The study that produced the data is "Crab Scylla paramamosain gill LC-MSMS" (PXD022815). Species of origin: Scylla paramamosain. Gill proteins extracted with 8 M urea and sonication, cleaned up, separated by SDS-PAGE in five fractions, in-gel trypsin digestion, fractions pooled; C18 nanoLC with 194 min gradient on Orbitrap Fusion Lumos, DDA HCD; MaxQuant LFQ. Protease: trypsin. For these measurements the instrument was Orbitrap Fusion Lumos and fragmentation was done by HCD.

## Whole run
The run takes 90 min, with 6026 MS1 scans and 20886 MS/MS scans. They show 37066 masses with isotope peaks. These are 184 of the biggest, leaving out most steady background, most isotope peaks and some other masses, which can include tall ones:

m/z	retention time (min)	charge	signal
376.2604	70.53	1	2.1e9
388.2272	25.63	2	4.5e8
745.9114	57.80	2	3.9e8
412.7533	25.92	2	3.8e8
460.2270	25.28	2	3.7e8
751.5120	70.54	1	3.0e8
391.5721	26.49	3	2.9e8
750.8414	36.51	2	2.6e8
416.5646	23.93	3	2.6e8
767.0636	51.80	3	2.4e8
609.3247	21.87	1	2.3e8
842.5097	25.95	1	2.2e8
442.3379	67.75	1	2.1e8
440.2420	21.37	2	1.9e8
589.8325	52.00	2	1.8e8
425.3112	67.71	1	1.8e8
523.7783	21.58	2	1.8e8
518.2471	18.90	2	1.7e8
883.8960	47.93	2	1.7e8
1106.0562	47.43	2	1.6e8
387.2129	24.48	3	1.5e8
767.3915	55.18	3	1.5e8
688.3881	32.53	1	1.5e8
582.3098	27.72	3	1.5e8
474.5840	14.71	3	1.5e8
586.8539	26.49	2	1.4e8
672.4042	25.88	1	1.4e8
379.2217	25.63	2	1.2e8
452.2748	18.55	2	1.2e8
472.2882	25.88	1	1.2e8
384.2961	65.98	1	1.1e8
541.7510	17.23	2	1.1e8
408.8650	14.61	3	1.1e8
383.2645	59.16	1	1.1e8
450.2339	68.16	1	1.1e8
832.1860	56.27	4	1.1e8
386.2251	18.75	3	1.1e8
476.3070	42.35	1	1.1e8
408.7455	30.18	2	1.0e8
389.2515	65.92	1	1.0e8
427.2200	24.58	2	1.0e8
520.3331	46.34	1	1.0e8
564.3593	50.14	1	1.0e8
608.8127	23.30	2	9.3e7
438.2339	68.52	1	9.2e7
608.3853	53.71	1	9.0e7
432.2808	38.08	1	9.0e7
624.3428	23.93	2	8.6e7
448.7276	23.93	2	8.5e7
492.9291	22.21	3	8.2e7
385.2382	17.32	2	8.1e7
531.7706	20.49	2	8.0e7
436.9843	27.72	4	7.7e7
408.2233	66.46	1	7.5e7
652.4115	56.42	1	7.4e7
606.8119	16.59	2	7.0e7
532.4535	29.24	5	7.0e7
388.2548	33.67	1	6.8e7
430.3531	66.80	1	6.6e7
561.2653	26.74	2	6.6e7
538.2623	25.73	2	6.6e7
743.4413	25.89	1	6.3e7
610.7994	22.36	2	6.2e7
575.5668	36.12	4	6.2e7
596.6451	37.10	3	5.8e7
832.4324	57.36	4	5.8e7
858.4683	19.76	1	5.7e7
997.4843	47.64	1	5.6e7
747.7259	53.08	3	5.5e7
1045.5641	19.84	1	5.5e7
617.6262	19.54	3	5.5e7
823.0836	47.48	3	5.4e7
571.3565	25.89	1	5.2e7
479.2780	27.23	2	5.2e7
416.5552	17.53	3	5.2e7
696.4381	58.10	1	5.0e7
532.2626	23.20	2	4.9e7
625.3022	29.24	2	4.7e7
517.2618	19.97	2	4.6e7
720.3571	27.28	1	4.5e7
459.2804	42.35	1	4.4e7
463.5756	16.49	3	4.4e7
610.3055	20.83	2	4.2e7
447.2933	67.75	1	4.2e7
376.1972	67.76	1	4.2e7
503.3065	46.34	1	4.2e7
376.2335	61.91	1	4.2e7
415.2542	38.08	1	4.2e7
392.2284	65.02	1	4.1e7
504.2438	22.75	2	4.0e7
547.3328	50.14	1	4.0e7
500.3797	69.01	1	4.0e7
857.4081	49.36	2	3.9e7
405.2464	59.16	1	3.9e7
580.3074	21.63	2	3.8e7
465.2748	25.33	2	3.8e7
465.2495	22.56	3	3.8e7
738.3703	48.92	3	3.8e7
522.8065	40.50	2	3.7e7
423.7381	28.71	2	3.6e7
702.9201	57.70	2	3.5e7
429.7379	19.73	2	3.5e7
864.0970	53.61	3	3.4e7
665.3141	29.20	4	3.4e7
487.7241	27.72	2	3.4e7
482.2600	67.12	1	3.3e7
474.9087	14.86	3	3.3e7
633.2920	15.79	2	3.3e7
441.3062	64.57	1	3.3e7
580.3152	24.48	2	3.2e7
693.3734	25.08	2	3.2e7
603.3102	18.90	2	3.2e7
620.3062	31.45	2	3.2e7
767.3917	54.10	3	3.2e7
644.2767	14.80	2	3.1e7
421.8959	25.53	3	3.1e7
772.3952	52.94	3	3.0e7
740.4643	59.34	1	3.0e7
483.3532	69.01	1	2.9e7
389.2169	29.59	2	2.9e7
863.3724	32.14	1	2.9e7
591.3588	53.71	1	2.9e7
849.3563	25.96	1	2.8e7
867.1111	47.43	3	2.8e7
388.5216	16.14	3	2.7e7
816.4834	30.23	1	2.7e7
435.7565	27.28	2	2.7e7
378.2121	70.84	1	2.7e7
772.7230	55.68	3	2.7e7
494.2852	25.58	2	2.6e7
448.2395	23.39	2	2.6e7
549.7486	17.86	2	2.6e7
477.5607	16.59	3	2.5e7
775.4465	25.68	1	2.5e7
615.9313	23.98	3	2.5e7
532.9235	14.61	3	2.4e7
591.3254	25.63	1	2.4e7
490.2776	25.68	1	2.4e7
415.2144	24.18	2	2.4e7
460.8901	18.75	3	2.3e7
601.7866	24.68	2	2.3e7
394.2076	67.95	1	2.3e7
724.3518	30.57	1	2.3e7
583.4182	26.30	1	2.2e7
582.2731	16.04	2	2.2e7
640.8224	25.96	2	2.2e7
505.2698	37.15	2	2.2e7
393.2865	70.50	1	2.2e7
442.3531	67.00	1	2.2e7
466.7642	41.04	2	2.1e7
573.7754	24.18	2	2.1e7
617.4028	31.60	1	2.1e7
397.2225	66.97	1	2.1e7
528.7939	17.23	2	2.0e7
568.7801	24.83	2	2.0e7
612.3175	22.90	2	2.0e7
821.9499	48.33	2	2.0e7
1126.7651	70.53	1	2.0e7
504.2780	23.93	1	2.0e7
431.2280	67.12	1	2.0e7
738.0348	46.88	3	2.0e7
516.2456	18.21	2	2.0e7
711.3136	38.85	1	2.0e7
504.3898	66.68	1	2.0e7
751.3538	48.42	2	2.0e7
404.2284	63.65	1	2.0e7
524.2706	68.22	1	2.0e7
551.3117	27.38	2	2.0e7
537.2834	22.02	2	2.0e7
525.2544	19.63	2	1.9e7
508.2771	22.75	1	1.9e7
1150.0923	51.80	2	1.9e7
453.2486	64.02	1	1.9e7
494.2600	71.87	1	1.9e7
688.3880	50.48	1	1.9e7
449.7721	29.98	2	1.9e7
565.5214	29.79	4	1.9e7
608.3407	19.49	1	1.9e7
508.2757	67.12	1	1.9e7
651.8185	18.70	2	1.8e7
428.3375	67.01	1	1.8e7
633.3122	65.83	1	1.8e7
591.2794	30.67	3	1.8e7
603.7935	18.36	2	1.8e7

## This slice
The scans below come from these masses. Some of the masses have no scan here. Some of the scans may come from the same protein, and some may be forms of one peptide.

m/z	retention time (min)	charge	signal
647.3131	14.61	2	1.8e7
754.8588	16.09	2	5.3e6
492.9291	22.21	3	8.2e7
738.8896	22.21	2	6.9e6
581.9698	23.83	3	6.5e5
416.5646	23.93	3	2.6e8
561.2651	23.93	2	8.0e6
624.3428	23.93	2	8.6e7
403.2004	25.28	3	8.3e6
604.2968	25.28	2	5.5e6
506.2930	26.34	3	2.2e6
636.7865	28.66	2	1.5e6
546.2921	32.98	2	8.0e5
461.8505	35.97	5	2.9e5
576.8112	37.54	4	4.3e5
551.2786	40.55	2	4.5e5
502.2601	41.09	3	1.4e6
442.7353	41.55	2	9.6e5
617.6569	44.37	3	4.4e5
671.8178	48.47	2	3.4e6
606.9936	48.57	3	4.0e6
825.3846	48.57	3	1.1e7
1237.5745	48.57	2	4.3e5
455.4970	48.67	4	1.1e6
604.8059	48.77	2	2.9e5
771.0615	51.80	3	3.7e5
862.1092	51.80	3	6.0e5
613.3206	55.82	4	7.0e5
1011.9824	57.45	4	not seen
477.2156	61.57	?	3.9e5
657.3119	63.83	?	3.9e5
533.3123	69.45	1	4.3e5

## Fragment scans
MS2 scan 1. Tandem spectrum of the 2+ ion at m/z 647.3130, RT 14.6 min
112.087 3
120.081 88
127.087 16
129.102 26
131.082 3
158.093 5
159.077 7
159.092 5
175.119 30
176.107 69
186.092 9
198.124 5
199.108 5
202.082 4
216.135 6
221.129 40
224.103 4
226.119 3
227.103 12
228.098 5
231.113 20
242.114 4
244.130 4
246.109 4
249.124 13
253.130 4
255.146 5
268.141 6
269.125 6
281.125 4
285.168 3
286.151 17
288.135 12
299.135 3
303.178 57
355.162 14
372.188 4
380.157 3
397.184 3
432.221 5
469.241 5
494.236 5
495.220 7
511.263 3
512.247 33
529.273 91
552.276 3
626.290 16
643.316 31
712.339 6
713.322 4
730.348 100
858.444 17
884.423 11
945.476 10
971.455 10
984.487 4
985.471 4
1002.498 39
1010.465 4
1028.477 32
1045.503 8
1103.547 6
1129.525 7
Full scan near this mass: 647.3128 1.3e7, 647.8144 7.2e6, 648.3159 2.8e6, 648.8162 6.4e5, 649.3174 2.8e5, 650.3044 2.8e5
Ions assigned: -
Top candidate: no confident match

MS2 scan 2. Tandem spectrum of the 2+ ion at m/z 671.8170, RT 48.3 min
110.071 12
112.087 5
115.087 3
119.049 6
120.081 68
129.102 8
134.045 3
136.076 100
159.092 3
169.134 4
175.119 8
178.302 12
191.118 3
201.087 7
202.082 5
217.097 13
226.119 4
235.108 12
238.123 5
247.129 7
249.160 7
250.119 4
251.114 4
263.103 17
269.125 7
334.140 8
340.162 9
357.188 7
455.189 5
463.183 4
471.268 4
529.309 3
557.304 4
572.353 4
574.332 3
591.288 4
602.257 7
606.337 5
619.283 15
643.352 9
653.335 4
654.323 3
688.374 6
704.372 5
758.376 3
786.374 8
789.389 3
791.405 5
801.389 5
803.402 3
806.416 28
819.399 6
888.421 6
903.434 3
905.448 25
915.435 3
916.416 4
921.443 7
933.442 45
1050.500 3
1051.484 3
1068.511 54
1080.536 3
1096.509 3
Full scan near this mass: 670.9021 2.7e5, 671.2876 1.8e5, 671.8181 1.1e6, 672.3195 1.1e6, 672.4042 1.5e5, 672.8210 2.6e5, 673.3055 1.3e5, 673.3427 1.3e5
Ions assigned:
| m/z | ion |
|---|---|
| 134.045 | y1+ |
| 247.129 | y2+ |
| 1080.536 | y9+ |
| 263.103 | b2+ |
| 334.140 | b3+ |
| 463.183 | b4+ |
| 619.283 | b5+ |
| 819.399 | b7+ |
| 933.442 | b8+ |
| 1096.509 | b9+ |
| 602.257 | b5-NH3+ |
| 801.389 | b7-H2O+ |
| 915.435 | b8-H2O+ |
| 916.416 | b8-NH3+ |
| 235.108 | a2+ |
| 591.288 | a5+ |
| 791.405 | a7+ |
| 905.448 | a8+ |
| 1068.511 | a9+ |
| 201.087 | int. AE |
| 202.082 | int. SN |
| 357.188 | int. AER |
| 471.268 | int. RLSN |
| 112.087 | immonium R-NH3 |
| 120.081 | immonium F |
| 136.076 | immonium Y |
Top candidate: FDAERLSNYLD
Conf.: secure
Runners-up: none
From: Hemocyanin subunit 1 (A0A0U1ZVT9)

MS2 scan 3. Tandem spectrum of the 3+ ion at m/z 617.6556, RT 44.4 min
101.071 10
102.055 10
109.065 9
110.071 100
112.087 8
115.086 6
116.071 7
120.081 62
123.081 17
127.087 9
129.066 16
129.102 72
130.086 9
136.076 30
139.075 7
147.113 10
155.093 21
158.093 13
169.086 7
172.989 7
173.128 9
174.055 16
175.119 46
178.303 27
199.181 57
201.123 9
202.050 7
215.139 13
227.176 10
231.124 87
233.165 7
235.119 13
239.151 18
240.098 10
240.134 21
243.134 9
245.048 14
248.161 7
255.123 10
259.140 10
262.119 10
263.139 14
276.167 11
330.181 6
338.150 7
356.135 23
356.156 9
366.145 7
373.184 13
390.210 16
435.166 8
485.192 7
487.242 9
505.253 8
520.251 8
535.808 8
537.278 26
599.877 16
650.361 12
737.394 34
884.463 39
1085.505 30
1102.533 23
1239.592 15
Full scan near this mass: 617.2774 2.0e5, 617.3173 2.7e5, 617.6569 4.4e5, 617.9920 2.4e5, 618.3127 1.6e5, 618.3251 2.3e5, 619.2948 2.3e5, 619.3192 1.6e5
Ions assigned:
| m/z | ion |
|---|---|
| 175.119 | y1+ |
| 276.167 | y2+ |
| 390.210 | y3+ |
| 537.278 | y4+ |
| 650.361 | y5+ |
| 737.394 | y6+ |
| 884.463 | y7+ |
| 1102.533 | y8+ |
| 1239.592 | y9+ |
| 227.176 | b2+ |
| 158.093 | y1-NH3+ |
| 259.140 | y2-NH3+ |
| 373.184 | y3-NH3+ |
| 520.251 | y4-NH3+ |
| 1085.505 | y8-NH3+ |
| 199.181 | a2+ |
| 173.128 | int. SL-CO |
| 201.123 | int. SL |
| 215.139 | int. LE-CO |
| 243.134 | int. LE |
| 262.119 | int. FN |
| 338.150 | int. W[Dioxidation]F-CO |
| 356.135 | int. HW[Dioxidation] |
| 366.145 | int. W[Dioxidation]F |
| 101.071 | immonium Q |
| 102.055 | immonium E |
| 110.071 | immonium H |
| 112.087 | immonium R-NH3 |
| 120.081 | immonium F |
Top candidate: LLEQKHW[Dioxidation]FSLFNTR
Conf.: probable
Runners-up: none
From: Hemocyanin subunit 1 (A0A0U1ZVT9)

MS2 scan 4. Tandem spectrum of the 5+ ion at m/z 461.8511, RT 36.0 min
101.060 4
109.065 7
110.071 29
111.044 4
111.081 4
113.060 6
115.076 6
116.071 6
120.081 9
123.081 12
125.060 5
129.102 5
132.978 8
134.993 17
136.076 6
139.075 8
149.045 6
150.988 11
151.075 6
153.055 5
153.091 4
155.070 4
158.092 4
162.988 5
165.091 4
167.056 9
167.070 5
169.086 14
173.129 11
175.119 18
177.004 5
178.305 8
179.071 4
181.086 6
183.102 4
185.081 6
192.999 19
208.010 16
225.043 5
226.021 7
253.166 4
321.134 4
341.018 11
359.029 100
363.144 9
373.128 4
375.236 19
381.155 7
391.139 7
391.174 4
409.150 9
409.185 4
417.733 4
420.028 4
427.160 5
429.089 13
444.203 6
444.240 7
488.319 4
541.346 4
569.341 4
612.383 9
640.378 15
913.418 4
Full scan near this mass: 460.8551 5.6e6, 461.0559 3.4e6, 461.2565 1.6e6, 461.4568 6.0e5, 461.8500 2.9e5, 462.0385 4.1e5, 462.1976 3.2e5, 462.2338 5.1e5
Ions assigned:
| m/z | ion |
|---|---|
| 175.119 | y1+ |
| 375.236 | y3+ |
| 488.319 | y4+ |
| 569.341 | b5+ |
| 640.378 | b6+ |
| 417.733 | b8++ |
| 158.092 | y1-NH3+ |
| 253.166 | b2-NH3+ |
| 541.346 | a5+ |
| 612.383 | a6+ |
| 110.071 | immonium H |
| 120.081 | immonium F |
| 136.076 | immonium Y |
Top candidate: IRDAIAHGYFTGRDGSVISIR selected as M+1
Conf.: probable
Runners-up: none
From: Hemocyanin subunit 1 (A0A0U1ZVT9)

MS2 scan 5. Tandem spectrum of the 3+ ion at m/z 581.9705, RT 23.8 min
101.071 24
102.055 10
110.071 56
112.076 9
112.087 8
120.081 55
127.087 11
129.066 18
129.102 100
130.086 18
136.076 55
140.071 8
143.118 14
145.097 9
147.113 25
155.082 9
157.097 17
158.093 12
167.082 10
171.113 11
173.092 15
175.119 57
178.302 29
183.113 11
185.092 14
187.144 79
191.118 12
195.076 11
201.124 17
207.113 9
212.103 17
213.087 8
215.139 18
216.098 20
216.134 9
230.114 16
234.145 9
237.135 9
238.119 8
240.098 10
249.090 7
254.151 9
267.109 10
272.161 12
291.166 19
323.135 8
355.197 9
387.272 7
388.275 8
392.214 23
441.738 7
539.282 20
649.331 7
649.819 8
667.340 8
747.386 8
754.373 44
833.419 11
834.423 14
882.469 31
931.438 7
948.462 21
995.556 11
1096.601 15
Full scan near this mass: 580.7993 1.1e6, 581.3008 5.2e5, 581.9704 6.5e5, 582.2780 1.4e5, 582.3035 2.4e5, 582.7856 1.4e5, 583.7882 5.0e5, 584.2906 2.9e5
Ions assigned:
| m/z | ion |
|---|---|
| 147.113 | y1+ |
| 234.145 | y2+ |
| 291.166 | y3+ |
| 392.214 | y4+ |
| 539.282 | y5+ |
| 667.340 | y6+ |
| 754.373 | y7+ |
| 882.469 | y8+ |
| 441.738 | y8++ |
| 995.556 | y9+ |
| 1096.601 | y10+ |
| 249.090 | b2+ |
| 129.102 | y1-H2O+ |
| 130.086 | y1-NH3+ |
| 216.134 | y2-H2O+ |
| 649.331 | y6-H2O+ |
| 185.092 | b2-CH4SO+ |
| 254.151 | int. TAV-H2O |
| 272.161 | int. TAV |
| 101.071 | immonium Q |
| 120.081 | immonium F |
Top candidate: M[Oxidation]TQTAVTIKSQFTGSK
Conf.: secure
Runners-up: none
From: Hemocyanin subunit 1 (A0A0U1ZVT9)

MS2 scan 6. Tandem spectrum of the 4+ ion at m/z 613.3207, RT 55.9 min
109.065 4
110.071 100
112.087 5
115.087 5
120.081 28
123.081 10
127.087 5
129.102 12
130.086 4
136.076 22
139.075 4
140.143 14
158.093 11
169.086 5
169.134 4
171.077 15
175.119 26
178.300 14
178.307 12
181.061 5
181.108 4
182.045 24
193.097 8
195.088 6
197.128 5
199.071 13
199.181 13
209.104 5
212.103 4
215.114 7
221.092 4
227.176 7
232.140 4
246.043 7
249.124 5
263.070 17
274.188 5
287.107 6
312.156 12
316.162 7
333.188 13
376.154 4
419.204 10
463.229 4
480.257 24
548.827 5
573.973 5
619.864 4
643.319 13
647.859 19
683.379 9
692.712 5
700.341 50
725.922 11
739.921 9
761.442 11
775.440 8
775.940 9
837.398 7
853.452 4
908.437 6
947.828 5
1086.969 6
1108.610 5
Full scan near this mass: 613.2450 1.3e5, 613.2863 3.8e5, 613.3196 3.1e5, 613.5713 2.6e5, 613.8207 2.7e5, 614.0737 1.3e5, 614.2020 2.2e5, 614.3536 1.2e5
Ions assigned:
| m/z | ion |
|---|---|
| 175.119 | y1+ |
| 232.140 | y2+ |
| 333.188 | y3+ |
| 480.257 | y4+ |
| 643.319 | y5+ |
| 700.341 | y6+ |
| 837.398 | y7+ |
| 419.204 | y7++ |
| 908.437 | y8+ |
| 573.973 | y15+++ |
| 263.070 | b2+ |
| 376.154 | b3+ |
| 158.093 | y1-NH3+ |
| 215.114 | y2-NH3+ |
| 316.162 | y3-NH3+ |
| 463.229 | y4-NH3+ |
| 199.071 | b2-CH4SO+ |
| 312.156 | b3-CH4SO+ |
| 181.108 | int. AH-CO |
| 193.097 | int. GY-CO |
| 195.088 | int. HG |
| 199.181 | int. LI-CO |
| 209.104 | int. AH |
| 221.092 | int. GY |
| 227.176 | int. LI |
| 249.124 | int. FT |
| 110.071 | immonium H |
| 112.087 | immonium R-NH3 |
| 120.081 | immonium F |
| 136.076 | immonium Y |
Top candidate: DM[Oxidation]LILESRIRDAIAHGYFTGR
Conf.: secure
Runners-up: none
From: Hemocyanin subunit 1 (A0A0U1ZVT9)

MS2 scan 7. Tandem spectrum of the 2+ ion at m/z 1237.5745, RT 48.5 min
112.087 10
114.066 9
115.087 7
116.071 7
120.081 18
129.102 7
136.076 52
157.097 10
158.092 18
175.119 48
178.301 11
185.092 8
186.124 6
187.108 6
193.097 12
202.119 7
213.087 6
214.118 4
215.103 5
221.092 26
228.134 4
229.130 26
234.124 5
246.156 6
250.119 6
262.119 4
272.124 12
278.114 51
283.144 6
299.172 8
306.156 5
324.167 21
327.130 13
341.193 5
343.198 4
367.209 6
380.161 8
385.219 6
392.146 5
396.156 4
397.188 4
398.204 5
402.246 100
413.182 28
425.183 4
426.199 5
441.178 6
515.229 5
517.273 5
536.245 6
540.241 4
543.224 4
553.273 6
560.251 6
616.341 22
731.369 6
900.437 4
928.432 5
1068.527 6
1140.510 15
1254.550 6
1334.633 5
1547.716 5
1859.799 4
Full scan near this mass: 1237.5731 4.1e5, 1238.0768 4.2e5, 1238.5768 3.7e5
Ions assigned:
| m/z | ion |
|---|---|
| 175.119 | y1+ |
| 246.156 | y2+ |
| 402.246 | y4+ |
| 517.273 | y5+ |
| 616.341 | y6+ |
| 731.369 | y7+ |
| 1334.633 | y12+ |
| 221.092 | b2+ |
| 278.114 | b3+ |
| 441.178 | b4+ |
| 928.432 | b8+ |
| 1140.510 | b10+ |
| 1254.550 | b11+ |
| 158.092 | y1-NH3+ |
| 229.130 | y2-NH3+ |
| 385.219 | y4-NH3+ |
| 193.097 | a2+ |
| 250.119 | a3+ |
| 413.182 | a4+ |
| 900.437 | a8+ |
| 129.102 | int. GV-CO |
| 157.097 | int. GV |
| 185.092 | int. PS |
| 186.124 | int. NV-CO |
| 187.108 | int. DV-CO |
| 213.087 | int. PD |
| 214.118 | int. NV |
| 215.103 | int. DV |
| 228.134 | int. GVA |
| 234.124 | int. NF-CO |
| 262.119 | int. NF |
| 272.124 | int. VDG |
| 327.130 | int. PDN |
| 341.193 | int. PSR |
| 392.146 | int. FED |
| 425.183 | int. GGYF |
| 426.199 | int. PDNV |
| 540.241 | int. PDNVN |
| 553.273 | int. PSRPD |
| 112.087 | immonium R-NH3 |
| 120.081 | immonium F |
| 136.076 | immonium Y |
Top candidate: YGGYFPSRPDNVNFEDVDGVAR
Conf.: secure
Runners-up: none
From: Hemocyanin subunit 1 (A0A0U1ZVT9)

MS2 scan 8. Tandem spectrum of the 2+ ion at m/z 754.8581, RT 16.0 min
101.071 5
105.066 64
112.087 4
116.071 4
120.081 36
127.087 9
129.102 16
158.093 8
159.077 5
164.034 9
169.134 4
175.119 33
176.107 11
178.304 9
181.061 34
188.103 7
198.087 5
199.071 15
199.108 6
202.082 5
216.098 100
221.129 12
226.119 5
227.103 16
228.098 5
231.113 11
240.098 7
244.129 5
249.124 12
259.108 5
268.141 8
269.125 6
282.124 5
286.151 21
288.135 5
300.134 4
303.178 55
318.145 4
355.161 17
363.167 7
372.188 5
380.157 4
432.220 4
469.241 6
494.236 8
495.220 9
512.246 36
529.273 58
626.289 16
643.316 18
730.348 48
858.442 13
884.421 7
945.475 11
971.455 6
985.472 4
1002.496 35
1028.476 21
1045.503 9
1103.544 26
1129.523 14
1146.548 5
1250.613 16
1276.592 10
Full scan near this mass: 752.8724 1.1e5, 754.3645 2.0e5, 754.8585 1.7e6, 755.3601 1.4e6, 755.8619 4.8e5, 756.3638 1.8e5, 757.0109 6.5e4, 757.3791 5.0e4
Ions assigned: -
Top candidate: no peptide assigned

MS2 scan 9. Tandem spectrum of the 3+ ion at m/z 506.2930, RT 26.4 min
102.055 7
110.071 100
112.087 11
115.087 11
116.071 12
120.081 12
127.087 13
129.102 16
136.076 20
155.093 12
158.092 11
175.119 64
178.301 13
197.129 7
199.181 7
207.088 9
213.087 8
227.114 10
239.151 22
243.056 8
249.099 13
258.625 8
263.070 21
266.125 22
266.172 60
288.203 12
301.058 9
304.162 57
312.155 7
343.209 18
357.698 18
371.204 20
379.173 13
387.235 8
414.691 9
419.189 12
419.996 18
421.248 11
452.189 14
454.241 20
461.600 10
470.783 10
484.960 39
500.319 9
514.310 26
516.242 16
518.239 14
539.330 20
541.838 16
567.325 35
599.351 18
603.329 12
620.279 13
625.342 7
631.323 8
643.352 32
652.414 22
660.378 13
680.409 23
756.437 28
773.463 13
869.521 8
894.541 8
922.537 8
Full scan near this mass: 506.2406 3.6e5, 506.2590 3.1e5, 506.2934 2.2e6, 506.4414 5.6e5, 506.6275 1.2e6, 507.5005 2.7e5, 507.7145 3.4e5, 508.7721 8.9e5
Ions assigned:
| m/z | ion |
|---|---|
| 175.119 | y1+ |
| 288.203 | y2+ |
| 266.172 | y4++ |
| 660.378 | y5+ |
| 773.463 | y6+ |
| 387.235 | y6++ |
| 500.319 | y8++ |
| 371.204 | b3+ |
| 518.239 | b4+ |
| 631.323 | b5+ |
| 158.092 | y1-NH3+ |
| 514.310 | y4-NH3+ |
| 643.352 | y5-NH3+ |
| 756.437 | y6-NH3+ |
| 869.521 | y7-NH3+ |
| 239.151 | b2-NH3+ |
| 120.081 | b2-NH3++ |
| 454.241 | b4-CH4SO+ |
| 567.325 | b5-CH4SO+ |
| 680.409 | b6-CH4SO+ |
| 922.537 | b8-CH4SO+ |
| 343.209 | a3+ |
| 603.329 | a5+ |
| 484.960 | precursor-CH4SO+++ |
| 102.055 | immonium E |
| 112.087 | immonium R-NH3 |
Top candidate: VRDM[Oxidation]LILESRIR
Conf.: secure
Runners-up: none
From: Hemocyanin subunit 1 (A0A0U1ZVT9)

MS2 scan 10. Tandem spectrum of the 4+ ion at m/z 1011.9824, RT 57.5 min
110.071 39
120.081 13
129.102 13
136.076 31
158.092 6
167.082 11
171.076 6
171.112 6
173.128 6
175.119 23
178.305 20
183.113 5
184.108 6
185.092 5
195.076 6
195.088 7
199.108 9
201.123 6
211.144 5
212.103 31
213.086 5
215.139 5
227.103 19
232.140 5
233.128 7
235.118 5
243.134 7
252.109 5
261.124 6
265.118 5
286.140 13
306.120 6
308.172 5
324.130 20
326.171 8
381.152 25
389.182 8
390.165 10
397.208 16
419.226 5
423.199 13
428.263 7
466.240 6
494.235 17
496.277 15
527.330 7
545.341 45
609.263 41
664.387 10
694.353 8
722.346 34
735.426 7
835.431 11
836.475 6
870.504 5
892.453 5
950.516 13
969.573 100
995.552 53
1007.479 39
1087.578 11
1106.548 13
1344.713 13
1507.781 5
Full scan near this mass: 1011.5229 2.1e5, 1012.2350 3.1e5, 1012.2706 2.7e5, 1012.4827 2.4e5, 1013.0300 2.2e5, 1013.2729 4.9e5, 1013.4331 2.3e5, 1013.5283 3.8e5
Ions assigned:
| m/z | ion |
|---|---|
| 175.119 | y1+ |
| 232.140 | y2+ |
| 324.130 | b3+ |
| 381.152 | b4+ |
| 494.235 | b5+ |
| 609.263 | b6+ |
| 722.346 | b7+ |
| 835.431 | b8+ |
| 892.453 | b9+ |
| 1007.479 | b10+ |
| 1106.548 | b11+ |
| 158.092 | y1-NH3+ |
| 428.263 | y4-CH4SO+ |
| 527.330 | y5-CH4SO+ |
| 664.387 | y6-CH4SO+ |
| 735.426 | y7-CH4SO+ |
| 836.475 | y8-CH4SO+ |
| 950.516 | y9-CH4SO+ |
| 1087.578 | y10-CH4SO+ |
| 1344.713 | y13-CH4SO+ |
| 1507.781 | y14-CH4SO+ |
| 306.120 | b3-H2O+ |
| 466.240 | a5+ |
| 694.353 | a7+ |
| 286.140 | int. GID |
| 308.172 | int. HGI |
| 390.165 | int. PEY |
| 423.199 | int. HGID |
| 110.071 | immonium H |
| 136.076 | immonium Y |
Top candidate: DAHGIDILGDVIESSTYSPNPEYYGSLHNTAHVM[Oxidation]LGR
Conf.: probable
Runners-up: none
From: Hemocyanin subunit 1 (A0A0U1ZVT9)

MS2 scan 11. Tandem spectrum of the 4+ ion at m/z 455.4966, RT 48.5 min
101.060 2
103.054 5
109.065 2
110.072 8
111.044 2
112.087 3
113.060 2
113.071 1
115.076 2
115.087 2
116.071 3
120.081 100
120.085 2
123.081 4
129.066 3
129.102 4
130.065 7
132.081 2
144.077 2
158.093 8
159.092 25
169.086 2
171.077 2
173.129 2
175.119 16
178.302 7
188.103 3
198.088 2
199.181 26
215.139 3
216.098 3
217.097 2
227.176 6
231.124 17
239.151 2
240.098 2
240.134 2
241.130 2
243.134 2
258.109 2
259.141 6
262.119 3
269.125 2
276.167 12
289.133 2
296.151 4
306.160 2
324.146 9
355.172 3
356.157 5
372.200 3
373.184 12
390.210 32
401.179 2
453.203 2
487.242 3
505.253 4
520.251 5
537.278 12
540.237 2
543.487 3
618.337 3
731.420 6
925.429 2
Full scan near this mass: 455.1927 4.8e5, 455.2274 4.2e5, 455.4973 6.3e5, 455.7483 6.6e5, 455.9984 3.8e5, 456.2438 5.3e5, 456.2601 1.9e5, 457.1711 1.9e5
Relative to scan 3, this peptide measures about 31.99 Da lighter. The peaks in common include that scan's b2+, y1+, y2+, y3+ and y4+.
Ions assigned:
| m/z | ion |
|---|---|
| 175.119 | y1+ |
| 276.167 | y2+ |
| 390.210 | y3+ |
| 537.278 | y4+ |
| 227.176 | b2+ |
| 158.093 | y1-NH3+ |
| 259.141 | y2-NH3+ |
| 372.200 | y3-H2O+ |
| 373.184 | y3-NH3+ |
| 520.251 | y4-NH3+ |
| 731.420 | b6-H2O+ |
| 199.181 | a2+ |
| 188.103 | int. NT-CO |
| 198.088 | int. NT-H2O |
| 215.139 | int. LE-CO |
| 216.098 | int. NT |
| 240.098 | int. EQ-H2O |
| 243.134 | int. LE |
| 258.109 | int. EQ |
| 262.119 | int. FN |
| 296.151 | int. HW-CO |
| 324.146 | int. HW |
| 110.072 | immonium H |
| 112.087 | immonium R-NH3 |
| 120.081 | immonium F |
| 159.092 | immonium W |
Top candidate: LLEQKHWFSLFNTR
Conf.: probable
Runners-up: none
From: Hemocyanin subunit 1 (A0A0U1ZVT9)

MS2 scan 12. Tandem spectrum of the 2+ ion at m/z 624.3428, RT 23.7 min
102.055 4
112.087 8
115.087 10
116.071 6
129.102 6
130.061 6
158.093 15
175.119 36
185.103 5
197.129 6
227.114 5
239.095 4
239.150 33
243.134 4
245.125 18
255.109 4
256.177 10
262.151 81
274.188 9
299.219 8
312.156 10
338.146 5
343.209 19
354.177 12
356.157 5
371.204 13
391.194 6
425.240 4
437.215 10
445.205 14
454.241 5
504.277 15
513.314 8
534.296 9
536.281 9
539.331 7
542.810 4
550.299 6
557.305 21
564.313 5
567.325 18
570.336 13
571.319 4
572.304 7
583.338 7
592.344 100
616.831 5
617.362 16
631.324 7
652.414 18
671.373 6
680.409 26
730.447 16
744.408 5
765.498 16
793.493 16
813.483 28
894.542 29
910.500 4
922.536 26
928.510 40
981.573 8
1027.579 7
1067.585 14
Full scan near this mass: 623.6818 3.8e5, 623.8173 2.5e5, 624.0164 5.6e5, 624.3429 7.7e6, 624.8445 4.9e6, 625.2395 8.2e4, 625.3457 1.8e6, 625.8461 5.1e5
Compared with scan 9, the neutral mass is about 269.19 Da lighter. The peaks in common include that scan's b3+, b5+ and y1+. Shifted by that mass: scan 9's y5+ to 391.194 (y3+ here), y6+ to 504.277 (y4+ here).
Ions assigned:
| m/z | ion |
|---|---|
| 175.119 | y1+ |
| 262.151 | y2+ |
| 391.194 | y3+ |
| 504.277 | y4+ |
| 617.362 | y5+ |
| 730.447 | y6+ |
| 256.177 | b2+ |
| 371.204 | b3+ |
| 631.324 | b5+ |
| 744.408 | b6+ |
| 158.093 | y1-NH3+ |
| 245.125 | y2-NH3+ |
| 813.483 | y7-CH4SO+ |
| 928.510 | y8-CH4SO+ |
| 239.150 | b2-NH3+ |
| 354.177 | b3-NH3+ |
| 454.241 | b4-CH4SO+ |
| 567.325 | b5-CH4SO+ |
| 680.409 | b6-CH4SO+ |
| 793.493 | b7-CH4SO+ |
| 922.536 | b8-CH4SO+ |
| 343.209 | a3+ |
| 592.344 | precursor-CH4SO++ |
| 102.055 | immonium E |
| 112.087 | immonium R-NH3 |
Top candidate: VRDM[Oxidation]LILESR
Conf.: secure
Runners-up: none
From: Hemocyanin subunit 1 (A0A0U1ZVT9)

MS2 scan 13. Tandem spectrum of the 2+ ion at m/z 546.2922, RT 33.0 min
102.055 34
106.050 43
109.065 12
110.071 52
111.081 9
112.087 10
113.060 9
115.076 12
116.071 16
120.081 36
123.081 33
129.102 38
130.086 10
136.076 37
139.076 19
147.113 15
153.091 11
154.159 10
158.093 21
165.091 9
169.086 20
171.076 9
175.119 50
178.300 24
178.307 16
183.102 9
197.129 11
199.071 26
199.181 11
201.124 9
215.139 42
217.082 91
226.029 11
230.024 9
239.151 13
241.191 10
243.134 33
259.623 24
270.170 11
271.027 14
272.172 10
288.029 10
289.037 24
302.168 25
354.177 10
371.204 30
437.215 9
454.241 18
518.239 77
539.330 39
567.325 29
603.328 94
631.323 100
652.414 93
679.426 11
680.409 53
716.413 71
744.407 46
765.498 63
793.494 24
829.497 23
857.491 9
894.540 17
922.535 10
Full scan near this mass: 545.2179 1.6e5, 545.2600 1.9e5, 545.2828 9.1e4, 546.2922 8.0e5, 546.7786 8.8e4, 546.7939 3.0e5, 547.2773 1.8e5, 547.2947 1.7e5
Compared with scan 12, the neutral mass is about 156.10 Da lighter. The peaks in common include that scan's b3+, b5+ and b6+. Moved by the same mass: that scan's y2+ to 106.050 (y1+ here).
Ions assigned:
| m/z | ion |
|---|---|
| 106.050 | y1+ |
| 371.204 | b3+ |
| 518.239 | b4+ |
| 259.623 | b4++ |
| 631.323 | b5+ |
| 744.407 | b6+ |
| 857.491 | b7+ |
| 217.082 | y2-H2O+ |
| 239.151 | b2-NH3+ |
| 354.177 | b3-NH3+ |
| 454.241 | b4-CH4SO+ |
| 567.325 | b5-CH4SO+ |
| 680.409 | b6-CH4SO+ |
| 793.494 | b7-CH4SO+ |
| 922.535 | b8-CH4SO+ |
| 603.328 | a5+ |
| 716.413 | a6+ |
| 829.497 | a7+ |
| 102.055 | immonium E |
| 112.087 | immonium R-NH3 |
Top candidate: VRDM[Oxidation]LILES
Conf.: secure
Runners-up: none
From: Hemocyanin subunit 1 (A0A0U1ZVT9)

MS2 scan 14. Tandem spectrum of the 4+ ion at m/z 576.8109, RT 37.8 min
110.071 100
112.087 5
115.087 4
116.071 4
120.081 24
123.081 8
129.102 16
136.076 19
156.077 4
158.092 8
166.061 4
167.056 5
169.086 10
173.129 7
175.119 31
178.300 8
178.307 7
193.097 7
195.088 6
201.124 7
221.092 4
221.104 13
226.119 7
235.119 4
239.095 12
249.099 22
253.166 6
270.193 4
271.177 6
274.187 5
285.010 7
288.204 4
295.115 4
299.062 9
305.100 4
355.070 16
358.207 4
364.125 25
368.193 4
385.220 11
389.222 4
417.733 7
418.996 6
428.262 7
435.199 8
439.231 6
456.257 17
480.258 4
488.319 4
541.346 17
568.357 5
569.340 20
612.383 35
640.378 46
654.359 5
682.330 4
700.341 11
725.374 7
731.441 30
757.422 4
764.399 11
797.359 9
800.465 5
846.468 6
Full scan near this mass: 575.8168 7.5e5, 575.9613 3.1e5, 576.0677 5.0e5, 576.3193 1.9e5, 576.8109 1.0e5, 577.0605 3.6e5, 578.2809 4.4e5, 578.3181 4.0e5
Ions assigned:
| m/z | ion |
|---|---|
| 175.119 | y1+ |
| 288.204 | y2+ |
| 488.319 | y4+ |
| 731.441 | y7+ |
| 846.468 | y8+ |
| 654.359 | y12++ |
| 764.399 | y14++ |
| 270.193 | b2+ |
| 385.220 | b3+ |
| 456.257 | b4+ |
| 569.340 | b5+ |
| 640.378 | b6+ |
| 389.222 | b7++ |
| 417.733 | b8++ |
| 158.092 | y1-NH3+ |
| 271.177 | y2-NH3+ |
| 358.207 | y3-NH3+ |
| 253.166 | b2-NH3+ |
| 368.193 | b3-NH3+ |
| 439.231 | b4-NH3+ |
| 428.262 | a4+ |
| 541.346 | a5+ |
| 612.383 | a6+ |
| 173.129 | int. IS-CO |
| 193.097 | int. GY-CO |
| 195.088 | int. HG |
| 201.124 | int. IS |
| 221.092 | int. GY |
| 110.071 | immonium H |
| 112.087 | immonium R-NH3 |
| 120.081 | immonium F |
| 136.076 | immonium Y |
Top candidate: IRDAIAHGYFTGRDGSVISIR
Conf.: secure
Runners-up: none
From: Hemocyanin subunit 1 (A0A0U1ZVT9)

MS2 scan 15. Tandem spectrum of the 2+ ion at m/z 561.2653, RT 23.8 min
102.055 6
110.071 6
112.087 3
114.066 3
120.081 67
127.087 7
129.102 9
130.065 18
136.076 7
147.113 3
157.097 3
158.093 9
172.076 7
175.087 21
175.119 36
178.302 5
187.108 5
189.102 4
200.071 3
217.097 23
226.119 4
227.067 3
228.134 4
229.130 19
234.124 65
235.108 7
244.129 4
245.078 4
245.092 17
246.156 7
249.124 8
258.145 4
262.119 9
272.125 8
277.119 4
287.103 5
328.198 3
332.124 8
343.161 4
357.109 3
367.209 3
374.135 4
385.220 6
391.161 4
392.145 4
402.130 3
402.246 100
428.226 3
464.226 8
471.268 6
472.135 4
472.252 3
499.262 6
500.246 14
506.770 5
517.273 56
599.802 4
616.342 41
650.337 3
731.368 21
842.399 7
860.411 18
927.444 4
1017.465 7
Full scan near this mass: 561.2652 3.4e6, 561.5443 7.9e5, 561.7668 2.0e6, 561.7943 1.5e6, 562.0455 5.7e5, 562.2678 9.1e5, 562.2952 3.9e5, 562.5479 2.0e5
Compared with scan 7, this peptide measures about 1352.62 Da lighter. The peaks in common include that scan's y1+, y2+, y4+, y5+, y6+ and y7+.
Ions assigned:
| m/z | ion |
|---|---|
| 175.119 | y1+ |
| 246.156 | y2+ |
| 402.246 | y4+ |
| 517.273 | y5+ |
| 616.342 | y6+ |
| 731.368 | y7+ |
| 860.411 | y8+ |
| 262.119 | b2+ |
| 391.161 | b3+ |
| 158.093 | y1-NH3+ |
| 229.130 | y2-NH3+ |
| 328.198 | y3-NH3+ |
| 385.220 | y4-NH3+ |
| 499.262 | y5-H2O+ |
| 500.246 | y5-NH3+ |
| 842.399 | y8-H2O+ |
| 245.092 | b2-NH3+ |
| 374.135 | b3-NH3+ |
| 234.124 | a2+ |
| 129.102 | int. GV-CO |
| 157.097 | int. GV |
| 227.067 | int. ED-H2O |
| 228.134 | int. GVA |
| 245.078 | int. ED |
| 249.124 | int. FE-CO |
| 272.125 | int. VDG |
| 277.119 | int. FE |
| 343.161 | int. DGVA |
| 392.145 | int. FED |
| 102.055 | immonium E |
| 112.087 | immonium R-NH3 |
| 120.081 | immonium F |
Top candidate: NFEDVDGVAR
Conf.: secure
Runners-up: none
From: Hemocyanin subunit 1 (A0A0U1ZVT9)

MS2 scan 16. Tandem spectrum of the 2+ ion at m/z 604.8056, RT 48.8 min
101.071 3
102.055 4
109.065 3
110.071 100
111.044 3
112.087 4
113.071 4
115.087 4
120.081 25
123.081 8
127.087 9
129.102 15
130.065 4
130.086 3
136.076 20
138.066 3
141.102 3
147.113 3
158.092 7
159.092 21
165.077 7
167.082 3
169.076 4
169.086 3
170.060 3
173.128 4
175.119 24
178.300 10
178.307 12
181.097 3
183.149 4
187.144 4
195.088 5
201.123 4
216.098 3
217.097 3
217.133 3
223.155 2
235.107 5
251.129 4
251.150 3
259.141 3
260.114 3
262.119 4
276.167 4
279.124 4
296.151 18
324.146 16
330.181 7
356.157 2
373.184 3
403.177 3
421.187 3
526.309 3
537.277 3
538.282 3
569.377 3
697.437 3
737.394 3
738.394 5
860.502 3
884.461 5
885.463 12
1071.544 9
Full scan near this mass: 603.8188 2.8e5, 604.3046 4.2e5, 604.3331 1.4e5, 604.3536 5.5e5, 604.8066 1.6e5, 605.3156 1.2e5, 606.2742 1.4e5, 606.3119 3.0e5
Ions assigned:
| m/z | ion |
|---|---|
| 175.119 | y1+ |
| 276.167 | y2+ |
| 537.277 | y4+ |
| 737.394 | y6+ |
| 884.461 | y7+ |
| 324.146 | b2+ |
| 158.092 | y1-NH3+ |
| 259.141 | y2-NH3+ |
| 373.184 | y3-NH3+ |
| 296.151 | a2+ |
| 173.128 | int. SL-CO |
| 201.123 | int. SL |
| 216.098 | int. NT |
| 217.097 | int. FS-H2O |
| 235.107 | int. FS |
| 262.119 | int. FN |
| 403.177 | int. WFS-H2O |
| 421.187 | int. WFS |
| 110.071 | immonium H |
| 112.087 | immonium R-NH3 |
| 120.081 | immonium F |
| 159.092 | immonium W |
| 538.282 | y4+ iso1 |
| 738.394 | y6+ iso1 |
| 885.463 | y7+ iso1 |
Top candidate: HWFSLFNTR selected as M+1
Conf.: secure
Runners-up: none
From: Hemocyanin subunit 1 (A0A0U1ZVT9)

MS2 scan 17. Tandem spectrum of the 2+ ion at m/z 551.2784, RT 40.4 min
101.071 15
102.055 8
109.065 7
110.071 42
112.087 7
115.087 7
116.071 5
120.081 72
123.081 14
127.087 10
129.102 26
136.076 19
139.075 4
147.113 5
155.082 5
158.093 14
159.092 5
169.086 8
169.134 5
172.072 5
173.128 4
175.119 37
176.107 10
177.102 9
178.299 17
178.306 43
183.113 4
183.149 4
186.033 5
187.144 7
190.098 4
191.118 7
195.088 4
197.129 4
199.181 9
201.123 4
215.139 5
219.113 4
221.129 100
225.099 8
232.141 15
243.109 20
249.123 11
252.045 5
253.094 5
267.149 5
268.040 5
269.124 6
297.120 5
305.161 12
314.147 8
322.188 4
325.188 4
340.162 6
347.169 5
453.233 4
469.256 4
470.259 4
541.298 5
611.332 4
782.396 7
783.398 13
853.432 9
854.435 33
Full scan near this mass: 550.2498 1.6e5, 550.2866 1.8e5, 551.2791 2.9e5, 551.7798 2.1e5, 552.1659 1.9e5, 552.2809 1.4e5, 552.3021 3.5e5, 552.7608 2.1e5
Ions assigned:
| m/z | ion |
|---|---|
| 175.119 | y1+ |
| 322.188 | y2+ |
| 469.256 | y3+ |
| 611.332 | y5+ |
| 782.396 | y7+ |
| 853.432 | y8+ |
| 249.123 | b2+ |
| 158.093 | y1-NH3+ |
| 305.161 | y2-NH3+ |
| 221.129 | a2+ |
| 243.109 | int. AGN |
| 314.147 | int. AGNA |
| 112.087 | immonium R-NH3 |
| 120.081 | immonium F |
Top candidate: TFAGNAAFFR
Conf.: secure
Runners-up: none
From: Hemocyanin subunit 1 (A0A0U1ZVT9)

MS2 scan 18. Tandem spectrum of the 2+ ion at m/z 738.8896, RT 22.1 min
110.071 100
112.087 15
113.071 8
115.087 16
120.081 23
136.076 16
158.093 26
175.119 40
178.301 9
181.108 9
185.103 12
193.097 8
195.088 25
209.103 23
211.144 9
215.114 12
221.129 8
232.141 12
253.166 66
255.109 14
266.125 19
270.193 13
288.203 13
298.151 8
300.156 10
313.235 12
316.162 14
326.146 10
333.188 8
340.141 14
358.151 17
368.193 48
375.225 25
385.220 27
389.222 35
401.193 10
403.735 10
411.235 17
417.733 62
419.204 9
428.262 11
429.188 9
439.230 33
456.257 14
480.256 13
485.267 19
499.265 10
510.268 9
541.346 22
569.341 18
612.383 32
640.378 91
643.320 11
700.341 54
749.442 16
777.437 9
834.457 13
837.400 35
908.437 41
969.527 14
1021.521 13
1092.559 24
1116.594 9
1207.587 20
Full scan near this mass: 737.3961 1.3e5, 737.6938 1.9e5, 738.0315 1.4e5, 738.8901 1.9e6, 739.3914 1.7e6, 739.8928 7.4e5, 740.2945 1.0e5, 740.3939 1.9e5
Relative to scan 14, the neutral mass is about 827.45 Da lighter. Recurring here: scan 14's b2+, b3+, b4+, b5+, b6+, b7++, b8++ and y1+.
Ions assigned:
| m/z | ion |
|---|---|
| 175.119 | y1+ |
| 232.141 | y2+ |
| 333.188 | y3+ |
| 480.256 | y4+ |
| 643.320 | y5+ |
| 700.341 | y6+ |
| 837.400 | y7+ |
| 419.204 | y7++ |
| 908.437 | y8+ |
| 1021.521 | y9+ |
| 1092.559 | y10+ |
| 1207.587 | y11+ |
| 270.193 | b2+ |
| 385.220 | b3+ |
| 456.257 | b4+ |
| 569.341 | b5+ |
| 640.378 | b6+ |
| 777.437 | b7+ |
| 389.222 | b7++ |
| 834.457 | b8+ |
| 417.733 | b8++ |
| 499.265 | b9++ |
| 158.093 | y1-NH3+ |
| 215.114 | y2-NH3+ |
| 316.162 | y3-NH3+ |
| 253.166 | b2-NH3+ |
| 368.193 | b3-NH3+ |
| 439.230 | b4-NH3+ |
| 428.262 | a4+ |
| 541.346 | a5+ |
| 612.383 | a6+ |
| 749.442 | a7+ |
| 181.108 | int. AH-CO |
| 195.088 | int. HG |
| 209.103 | int. AH |
| 266.125 | int. AHG |
| 300.156 | int. DAI |
| 358.151 | int. HGY |
| 429.188 | int. AHGY |
| 110.071 | immonium H |
| 112.087 | immonium R-NH3 |
| 120.081 | immonium F |
| 136.076 | immonium Y |
Top candidate: IRDAIAHGYFTGR
Conf.: secure
Runners-up: none
From: Hemocyanin subunit 1 (A0A0U1ZVT9)

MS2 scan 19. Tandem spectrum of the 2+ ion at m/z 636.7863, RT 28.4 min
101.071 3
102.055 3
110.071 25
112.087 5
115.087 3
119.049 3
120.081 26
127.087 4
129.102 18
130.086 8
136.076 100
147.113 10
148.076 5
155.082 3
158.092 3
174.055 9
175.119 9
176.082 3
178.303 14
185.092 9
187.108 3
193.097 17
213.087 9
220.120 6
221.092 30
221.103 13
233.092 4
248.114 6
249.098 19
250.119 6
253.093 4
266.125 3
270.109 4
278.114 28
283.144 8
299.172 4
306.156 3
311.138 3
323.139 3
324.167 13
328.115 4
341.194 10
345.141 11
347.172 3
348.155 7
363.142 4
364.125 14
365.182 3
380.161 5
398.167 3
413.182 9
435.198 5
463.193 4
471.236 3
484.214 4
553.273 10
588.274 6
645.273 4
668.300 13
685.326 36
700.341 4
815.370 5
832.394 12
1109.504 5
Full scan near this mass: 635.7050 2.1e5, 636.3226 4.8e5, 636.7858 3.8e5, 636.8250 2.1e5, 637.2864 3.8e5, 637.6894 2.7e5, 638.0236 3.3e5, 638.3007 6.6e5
Ions assigned:
| m/z | ion |
|---|---|
| 345.141 | y3+ |
| 588.274 | y5+ |
| 685.326 | y6+ |
| 832.394 | y7+ |
| 1109.504 | y10+ |
| 221.092 | b2+ |
| 278.114 | b3+ |
| 328.115 | y3-NH3+ |
| 484.214 | y4-NH3+ |
| 668.300 | y6-NH3+ |
| 815.370 | y7-NH3+ |
| 193.097 | a2+ |
| 250.119 | a3+ |
| 185.092 | int. PS |
| 213.087 | int. PD |
| 283.144 | int. YF-CO |
| 311.138 | int. YF |
| 341.194 | int. PSR |
| 553.273 | int. PSRPD |
| 112.087 | immonium R-NH3 |
| 120.081 | immonium F |
| 136.076 | immonium Y |
Top candidate: YGGYFPSRPDN
Conf.: secure
Runners-up: none
From: Hemocyanin subunit 1 (A0A0U1ZVT9)

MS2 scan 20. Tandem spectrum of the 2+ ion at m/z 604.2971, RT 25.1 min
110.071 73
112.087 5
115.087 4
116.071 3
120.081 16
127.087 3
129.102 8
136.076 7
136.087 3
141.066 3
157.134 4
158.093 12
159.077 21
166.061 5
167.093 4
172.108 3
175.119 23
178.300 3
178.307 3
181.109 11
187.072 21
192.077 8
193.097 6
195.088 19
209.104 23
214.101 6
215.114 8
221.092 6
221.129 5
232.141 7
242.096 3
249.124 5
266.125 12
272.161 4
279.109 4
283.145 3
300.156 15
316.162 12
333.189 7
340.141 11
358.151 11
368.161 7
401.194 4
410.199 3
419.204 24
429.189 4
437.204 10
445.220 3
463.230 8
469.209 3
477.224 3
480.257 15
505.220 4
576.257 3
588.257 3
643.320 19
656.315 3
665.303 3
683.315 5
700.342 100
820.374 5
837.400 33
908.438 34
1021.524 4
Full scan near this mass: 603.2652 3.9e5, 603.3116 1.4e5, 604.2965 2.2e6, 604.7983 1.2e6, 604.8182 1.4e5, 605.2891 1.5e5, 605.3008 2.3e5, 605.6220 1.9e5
Against scan 18, this peptide measures about 269.18 Da lighter. Recurring here: scan 18's y3+, y4+, y5+, y6+, y7+, y7++, y8+ and y9+. Moved by the same mass: scan 18's b4+ to 187.072 (b2+ here), b5+ to 300.156 (b3+ here).
Ions assigned:
| m/z | ion |
|---|---|
| 175.119 | y1+ |
| 232.141 | y2+ |
| 333.189 | y3+ |
| 480.257 | y4+ |
| 643.320 | y5+ |
| 700.342 | y6+ |
| 837.400 | y7+ |
| 419.204 | y7++ |
| 908.438 | y8+ |
| 1021.524 | y9+ |
| 187.072 | b2+ |
| 300.156 | b3+ |
| 158.093 | y1-NH3+ |
| 215.114 | y2-NH3+ |
| 316.162 | y3-NH3+ |
| 463.230 | y4-NH3+ |
| 683.315 | y6-NH3+ |
| 820.374 | y7-NH3+ |
| 410.199 | y7-H2O++ |
| 159.077 | a2+ |
| 272.161 | a3+ |
| 167.093 | int. HG-CO |
| 181.109 | int. AH-CO |
| 193.097 | int. GY-CO |
| 195.088 | int. HG |
| 209.104 | int. AH |
| 221.092 | int. GY |
| 221.129 | int. FT-CO |
| 249.124 | int. FT |
| 266.125 | int. AHG |
| 358.151 | int. HGY |
| 368.161 | int. GYF |
| 429.189 | int. AHGY |
| 469.209 | int. GYFT |
| 505.220 | int. HGYF |
| 110.071 | immonium H |
| 112.087 | immonium R-NH3 |
| 120.081 | immonium F |
| 136.076 | immonium Y |
Top candidate: DAIAHGYFTGR
Conf.: secure
Runners-up: none
From: Hemocyanin subunit 1 (A0A0U1ZVT9)

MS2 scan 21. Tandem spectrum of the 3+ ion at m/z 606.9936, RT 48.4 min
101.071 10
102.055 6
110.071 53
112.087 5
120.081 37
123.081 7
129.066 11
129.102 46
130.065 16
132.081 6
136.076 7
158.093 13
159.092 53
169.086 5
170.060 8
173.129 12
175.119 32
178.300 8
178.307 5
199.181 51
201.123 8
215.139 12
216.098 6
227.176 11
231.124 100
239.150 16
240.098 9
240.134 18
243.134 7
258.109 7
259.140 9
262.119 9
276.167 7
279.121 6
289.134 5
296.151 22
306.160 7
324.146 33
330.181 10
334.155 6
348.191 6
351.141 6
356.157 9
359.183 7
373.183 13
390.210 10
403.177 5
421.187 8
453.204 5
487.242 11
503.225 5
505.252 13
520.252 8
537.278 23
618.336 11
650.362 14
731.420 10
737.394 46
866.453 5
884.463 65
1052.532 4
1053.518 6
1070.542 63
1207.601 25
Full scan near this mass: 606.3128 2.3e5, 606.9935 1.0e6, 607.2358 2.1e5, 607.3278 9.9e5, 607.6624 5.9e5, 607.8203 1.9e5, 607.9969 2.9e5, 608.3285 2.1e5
The same neutral mass as scan 11, in a different charge state and at about the same time. Recurring here: that scan's b2+, y1+, y2+, y3+ and y4+.
Ions assigned:
| m/z | ion |
|---|---|
| 175.119 | y1+ |
| 276.167 | y2+ |
| 390.210 | y3+ |
| 537.278 | y4+ |
| 650.362 | y5+ |
| 737.394 | y6+ |
| 884.463 | y7+ |
| 1070.542 | y8+ |
| 1207.601 | y9+ |
| 227.176 | b2+ |
| 158.093 | y1-NH3+ |
| 259.140 | y2-NH3+ |
| 373.183 | y3-NH3+ |
| 520.252 | y4-NH3+ |
| 866.453 | y7-H2O+ |
| 1052.532 | y8-H2O+ |
| 1053.518 | y8-NH3+ |
| 731.420 | b6-H2O+ |
| 199.181 | a2+ |
| 173.129 | int. SL-CO |
| 201.123 | int. SL |
| 215.139 | int. LE-CO |
| 216.098 | int. NT |
| 240.098 | int. EQ-H2O |
| 243.134 | int. LE |
| 258.109 | int. EQ |
| 262.119 | int. FN |
| 296.151 | int. HW-CO |
| 306.160 | int. WF-CO |
| 324.146 | int. HW |
| 330.181 | int. FSL-H2O |
| 334.155 | int. WF |
| 348.191 | int. FSL |
| 403.177 | int. WFS-H2O |
| 421.187 | int. WFS |
| 101.071 | immonium Q |
| 102.055 | immonium E |
| 110.071 | immonium H |
| 112.087 | immonium R-NH3 |
| 120.081 | immonium F |
| 159.092 | immonium W |
Top candidate: LLEQKHWFSLFNTR
Conf.: secure
Runners-up: none
From: Hemocyanin subunit 1 (A0A0U1ZVT9)

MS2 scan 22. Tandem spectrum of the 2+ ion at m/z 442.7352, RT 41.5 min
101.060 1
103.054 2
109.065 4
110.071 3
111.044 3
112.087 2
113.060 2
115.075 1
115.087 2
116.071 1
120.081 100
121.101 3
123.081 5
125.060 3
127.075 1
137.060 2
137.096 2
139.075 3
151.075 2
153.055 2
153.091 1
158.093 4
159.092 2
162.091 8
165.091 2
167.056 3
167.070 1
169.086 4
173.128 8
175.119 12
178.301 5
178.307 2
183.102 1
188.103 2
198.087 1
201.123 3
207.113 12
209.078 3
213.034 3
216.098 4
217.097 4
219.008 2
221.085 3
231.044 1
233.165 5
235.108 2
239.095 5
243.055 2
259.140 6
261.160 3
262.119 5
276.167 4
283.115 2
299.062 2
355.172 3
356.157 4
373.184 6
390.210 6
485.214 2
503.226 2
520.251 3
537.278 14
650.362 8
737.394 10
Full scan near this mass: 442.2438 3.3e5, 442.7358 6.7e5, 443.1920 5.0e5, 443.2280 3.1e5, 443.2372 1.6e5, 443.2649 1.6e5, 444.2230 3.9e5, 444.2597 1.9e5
Against scan 11, this peptide measures about 934.50 Da lighter. The peaks in common include scan 11's y1+, y2+, y3+ and y4+.
Ions assigned:
| m/z | ion |
|---|---|
| 175.119 | y1+ |
| 276.167 | y2+ |
| 390.210 | y3+ |
| 537.278 | y4+ |
| 650.362 | y5+ |
| 737.394 | y6+ |
| 235.108 | b2+ |
| 158.093 | y1-NH3+ |
| 259.140 | y2-NH3+ |
| 373.184 | y3-NH3+ |
| 520.251 | y4-NH3+ |
| 217.097 | b2-H2O+ |
| 207.113 | a2+ |
| 173.128 | int. SL-CO |
| 188.103 | int. NT-CO |
| 198.087 | int. NT-H2O |
| 201.123 | int. SL |
| 216.098 | int. NT |
| 233.165 | int. LF-CO |
| 261.160 | int. LF |
| 262.119 | int. FN |
| 112.087 | immonium R-NH3 |
| 120.081 | immonium F |
Top candidate: FSLFNTR
Conf.: secure
Runners-up: none
From: Hemocyanin subunit 1 (A0A0U1ZVT9)

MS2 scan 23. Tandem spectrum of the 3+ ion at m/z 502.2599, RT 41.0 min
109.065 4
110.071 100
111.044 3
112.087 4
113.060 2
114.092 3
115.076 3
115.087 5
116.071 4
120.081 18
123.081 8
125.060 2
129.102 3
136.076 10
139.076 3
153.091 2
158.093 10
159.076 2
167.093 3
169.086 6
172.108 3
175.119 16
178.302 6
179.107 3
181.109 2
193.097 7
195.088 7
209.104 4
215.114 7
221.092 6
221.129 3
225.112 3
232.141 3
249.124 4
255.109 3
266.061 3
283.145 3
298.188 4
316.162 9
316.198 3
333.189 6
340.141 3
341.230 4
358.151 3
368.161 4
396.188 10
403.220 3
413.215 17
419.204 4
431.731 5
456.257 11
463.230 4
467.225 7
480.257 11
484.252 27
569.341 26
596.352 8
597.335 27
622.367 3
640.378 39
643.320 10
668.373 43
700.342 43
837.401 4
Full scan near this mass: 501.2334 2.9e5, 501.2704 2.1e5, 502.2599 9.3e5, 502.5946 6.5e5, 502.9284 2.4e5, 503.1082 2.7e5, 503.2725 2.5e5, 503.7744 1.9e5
Compared with scan 18, the neutral mass is about 27.99 Da heavier. The peaks in common include scan 18's y1+, y2+, y3+, y4+, y5+, y6+, y7+ and y7++. Moved by the same mass: that scan's b2+ to 298.188, b3+ to 413.215, b4+ to 484.252, b5+ to 597.335, b6+ to 668.373.
Ions assigned:
| m/z | ion |
|---|---|
| 175.119 | y1+ |
| 232.141 | y2+ |
| 333.189 | y3+ |
| 480.257 | y4+ |
| 643.320 | y5+ |
| 700.342 | y6+ |
| 837.401 | y7+ |
| 419.204 | y7++ |
| 298.188 | b2+ |
| 413.215 | b3+ |
| 484.252 | b4+ |
| 597.335 | b5+ |
| 668.373 | b6+ |
| 403.220 | b7++ |
| 431.731 | b8++ |
| 158.093 | y1-NH3+ |
| 215.114 | y2-NH3+ |
| 316.162 | y3-NH3+ |
| 463.230 | y4-NH3+ |
| 396.188 | b3-NH3+ |
| 467.225 | b4-NH3+ |
| 114.092 | a1+ |
| 456.257 | a4+ |
| 569.341 | a5+ |
| 640.378 | a6+ |
| 159.076 | int. TG |
| 167.093 | int. HG-CO |
| 181.109 | int. AH-CO |
| 193.097 | int. GY-CO |
| 195.088 | int. HG |
| 209.104 | int. AH |
| 221.092 | int. GY |
| 221.129 | int. FT-CO |
| 249.124 | int. FT |
| 358.151 | int. HGY |
| 368.161 | int. GYF |
| 110.071 | immonium H |
| 112.087 | immonium R-NH3 |
| 120.081 | immonium F |
| 136.076 | immonium Y |
Top candidate: [Formyl]-IRDAIAHGYFTGR
Conf.: probable
Runners-up: none
From: Hemocyanin subunit 1 (A0A0U1ZVT9)

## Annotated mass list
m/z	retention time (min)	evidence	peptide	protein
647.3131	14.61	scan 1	unlabelled	-
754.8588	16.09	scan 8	unlabelled	-
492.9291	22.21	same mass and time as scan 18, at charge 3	IRDAIAHGYFTGR	Hemocyanin subunit 1 (A0A0U1ZVT9)
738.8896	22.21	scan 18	IRDAIAHGYFTGR	Hemocyanin subunit 1 (A0A0U1ZVT9)
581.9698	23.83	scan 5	M[Oxidation]TQTAVTIKSQFTGSK	Hemocyanin subunit 1 (A0A0U1ZVT9)
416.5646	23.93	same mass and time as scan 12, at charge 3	VRDM[Oxidation]LILESR	Hemocyanin subunit 1 (A0A0U1ZVT9)
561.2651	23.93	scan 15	NFEDVDGVAR	Hemocyanin subunit 1 (A0A0U1ZVT9)
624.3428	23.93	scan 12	VRDM[Oxidation]LILESR	Hemocyanin subunit 1 (A0A0U1ZVT9)
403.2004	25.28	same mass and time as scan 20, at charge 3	DAIAHGYFTGR	Hemocyanin subunit 1 (A0A0U1ZVT9)
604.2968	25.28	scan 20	DAIAHGYFTGR	Hemocyanin subunit 1 (A0A0U1ZVT9)
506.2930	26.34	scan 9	VRDM[Oxidation]LILESRIR	Hemocyanin subunit 1 (A0A0U1ZVT9)
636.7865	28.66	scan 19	YGGYFPSRPDN	Hemocyanin subunit 1 (A0A0U1ZVT9)
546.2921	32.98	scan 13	VRDM[Oxidation]LILES	Hemocyanin subunit 1 (A0A0U1ZVT9)
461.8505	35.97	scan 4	IRDAIAHGYFTGRDGSVISIR selected as M+1	Hemocyanin subunit 1 (A0A0U1ZVT9)
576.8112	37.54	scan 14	IRDAIAHGYFTGRDGSVISIR	Hemocyanin subunit 1 (A0A0U1ZVT9)
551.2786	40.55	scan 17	TFAGNAAFFR	Hemocyanin subunit 1 (A0A0U1ZVT9)
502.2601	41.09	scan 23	[Formyl]-IRDAIAHGYFTGR	Hemocyanin subunit 1 (A0A0U1ZVT9)
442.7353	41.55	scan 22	FSLFNTR	Hemocyanin subunit 1 (A0A0U1ZVT9)
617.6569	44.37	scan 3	LLEQKHW[Dioxidation]FSLFNTR	Hemocyanin subunit 1 (A0A0U1ZVT9)
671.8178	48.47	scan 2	FDAERLSNYLD	Hemocyanin subunit 1 (A0A0U1ZVT9)
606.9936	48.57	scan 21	LLEQKHWFSLFNTR	Hemocyanin subunit 1 (A0A0U1ZVT9)
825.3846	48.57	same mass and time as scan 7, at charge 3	YGGYFPSRPDNVNFEDVDGVAR	Hemocyanin subunit 1 (A0A0U1ZVT9)
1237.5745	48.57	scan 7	YGGYFPSRPDNVNFEDVDGVAR	Hemocyanin subunit 1 (A0A0U1ZVT9)
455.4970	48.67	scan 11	LLEQKHWFSLFNTR	Hemocyanin subunit 1 (A0A0U1ZVT9)
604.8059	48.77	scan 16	HWFSLFNTR selected as M+1	Hemocyanin subunit 1 (A0A0U1ZVT9)
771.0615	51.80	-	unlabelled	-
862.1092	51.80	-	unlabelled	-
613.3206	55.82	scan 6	DM[Oxidation]LILESRIRDAIAHGYFTGR	Hemocyanin subunit 1 (A0A0U1ZVT9)
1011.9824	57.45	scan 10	DAHGIDILGDVIESSTYSPNPEYYGSLHNTAHVM[Oxidation]LGR	Hemocyanin subunit 1 (A0A0U1ZVT9)
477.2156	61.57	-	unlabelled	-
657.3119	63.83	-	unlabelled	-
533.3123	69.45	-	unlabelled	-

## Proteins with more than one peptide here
- Scans 2, 3, 4, 5, 6, 7, 9, 10, 11, 12, 13, 14, 15, 16, 17, 18, 19, 20, 21, 22 and 23: 17 peptides of Hemocyanin subunit 1 (A0A0U1ZVT9). These scans cover residues 87-100, 120-129, 181-196, 254-264 and 287-376 of its 676 residues.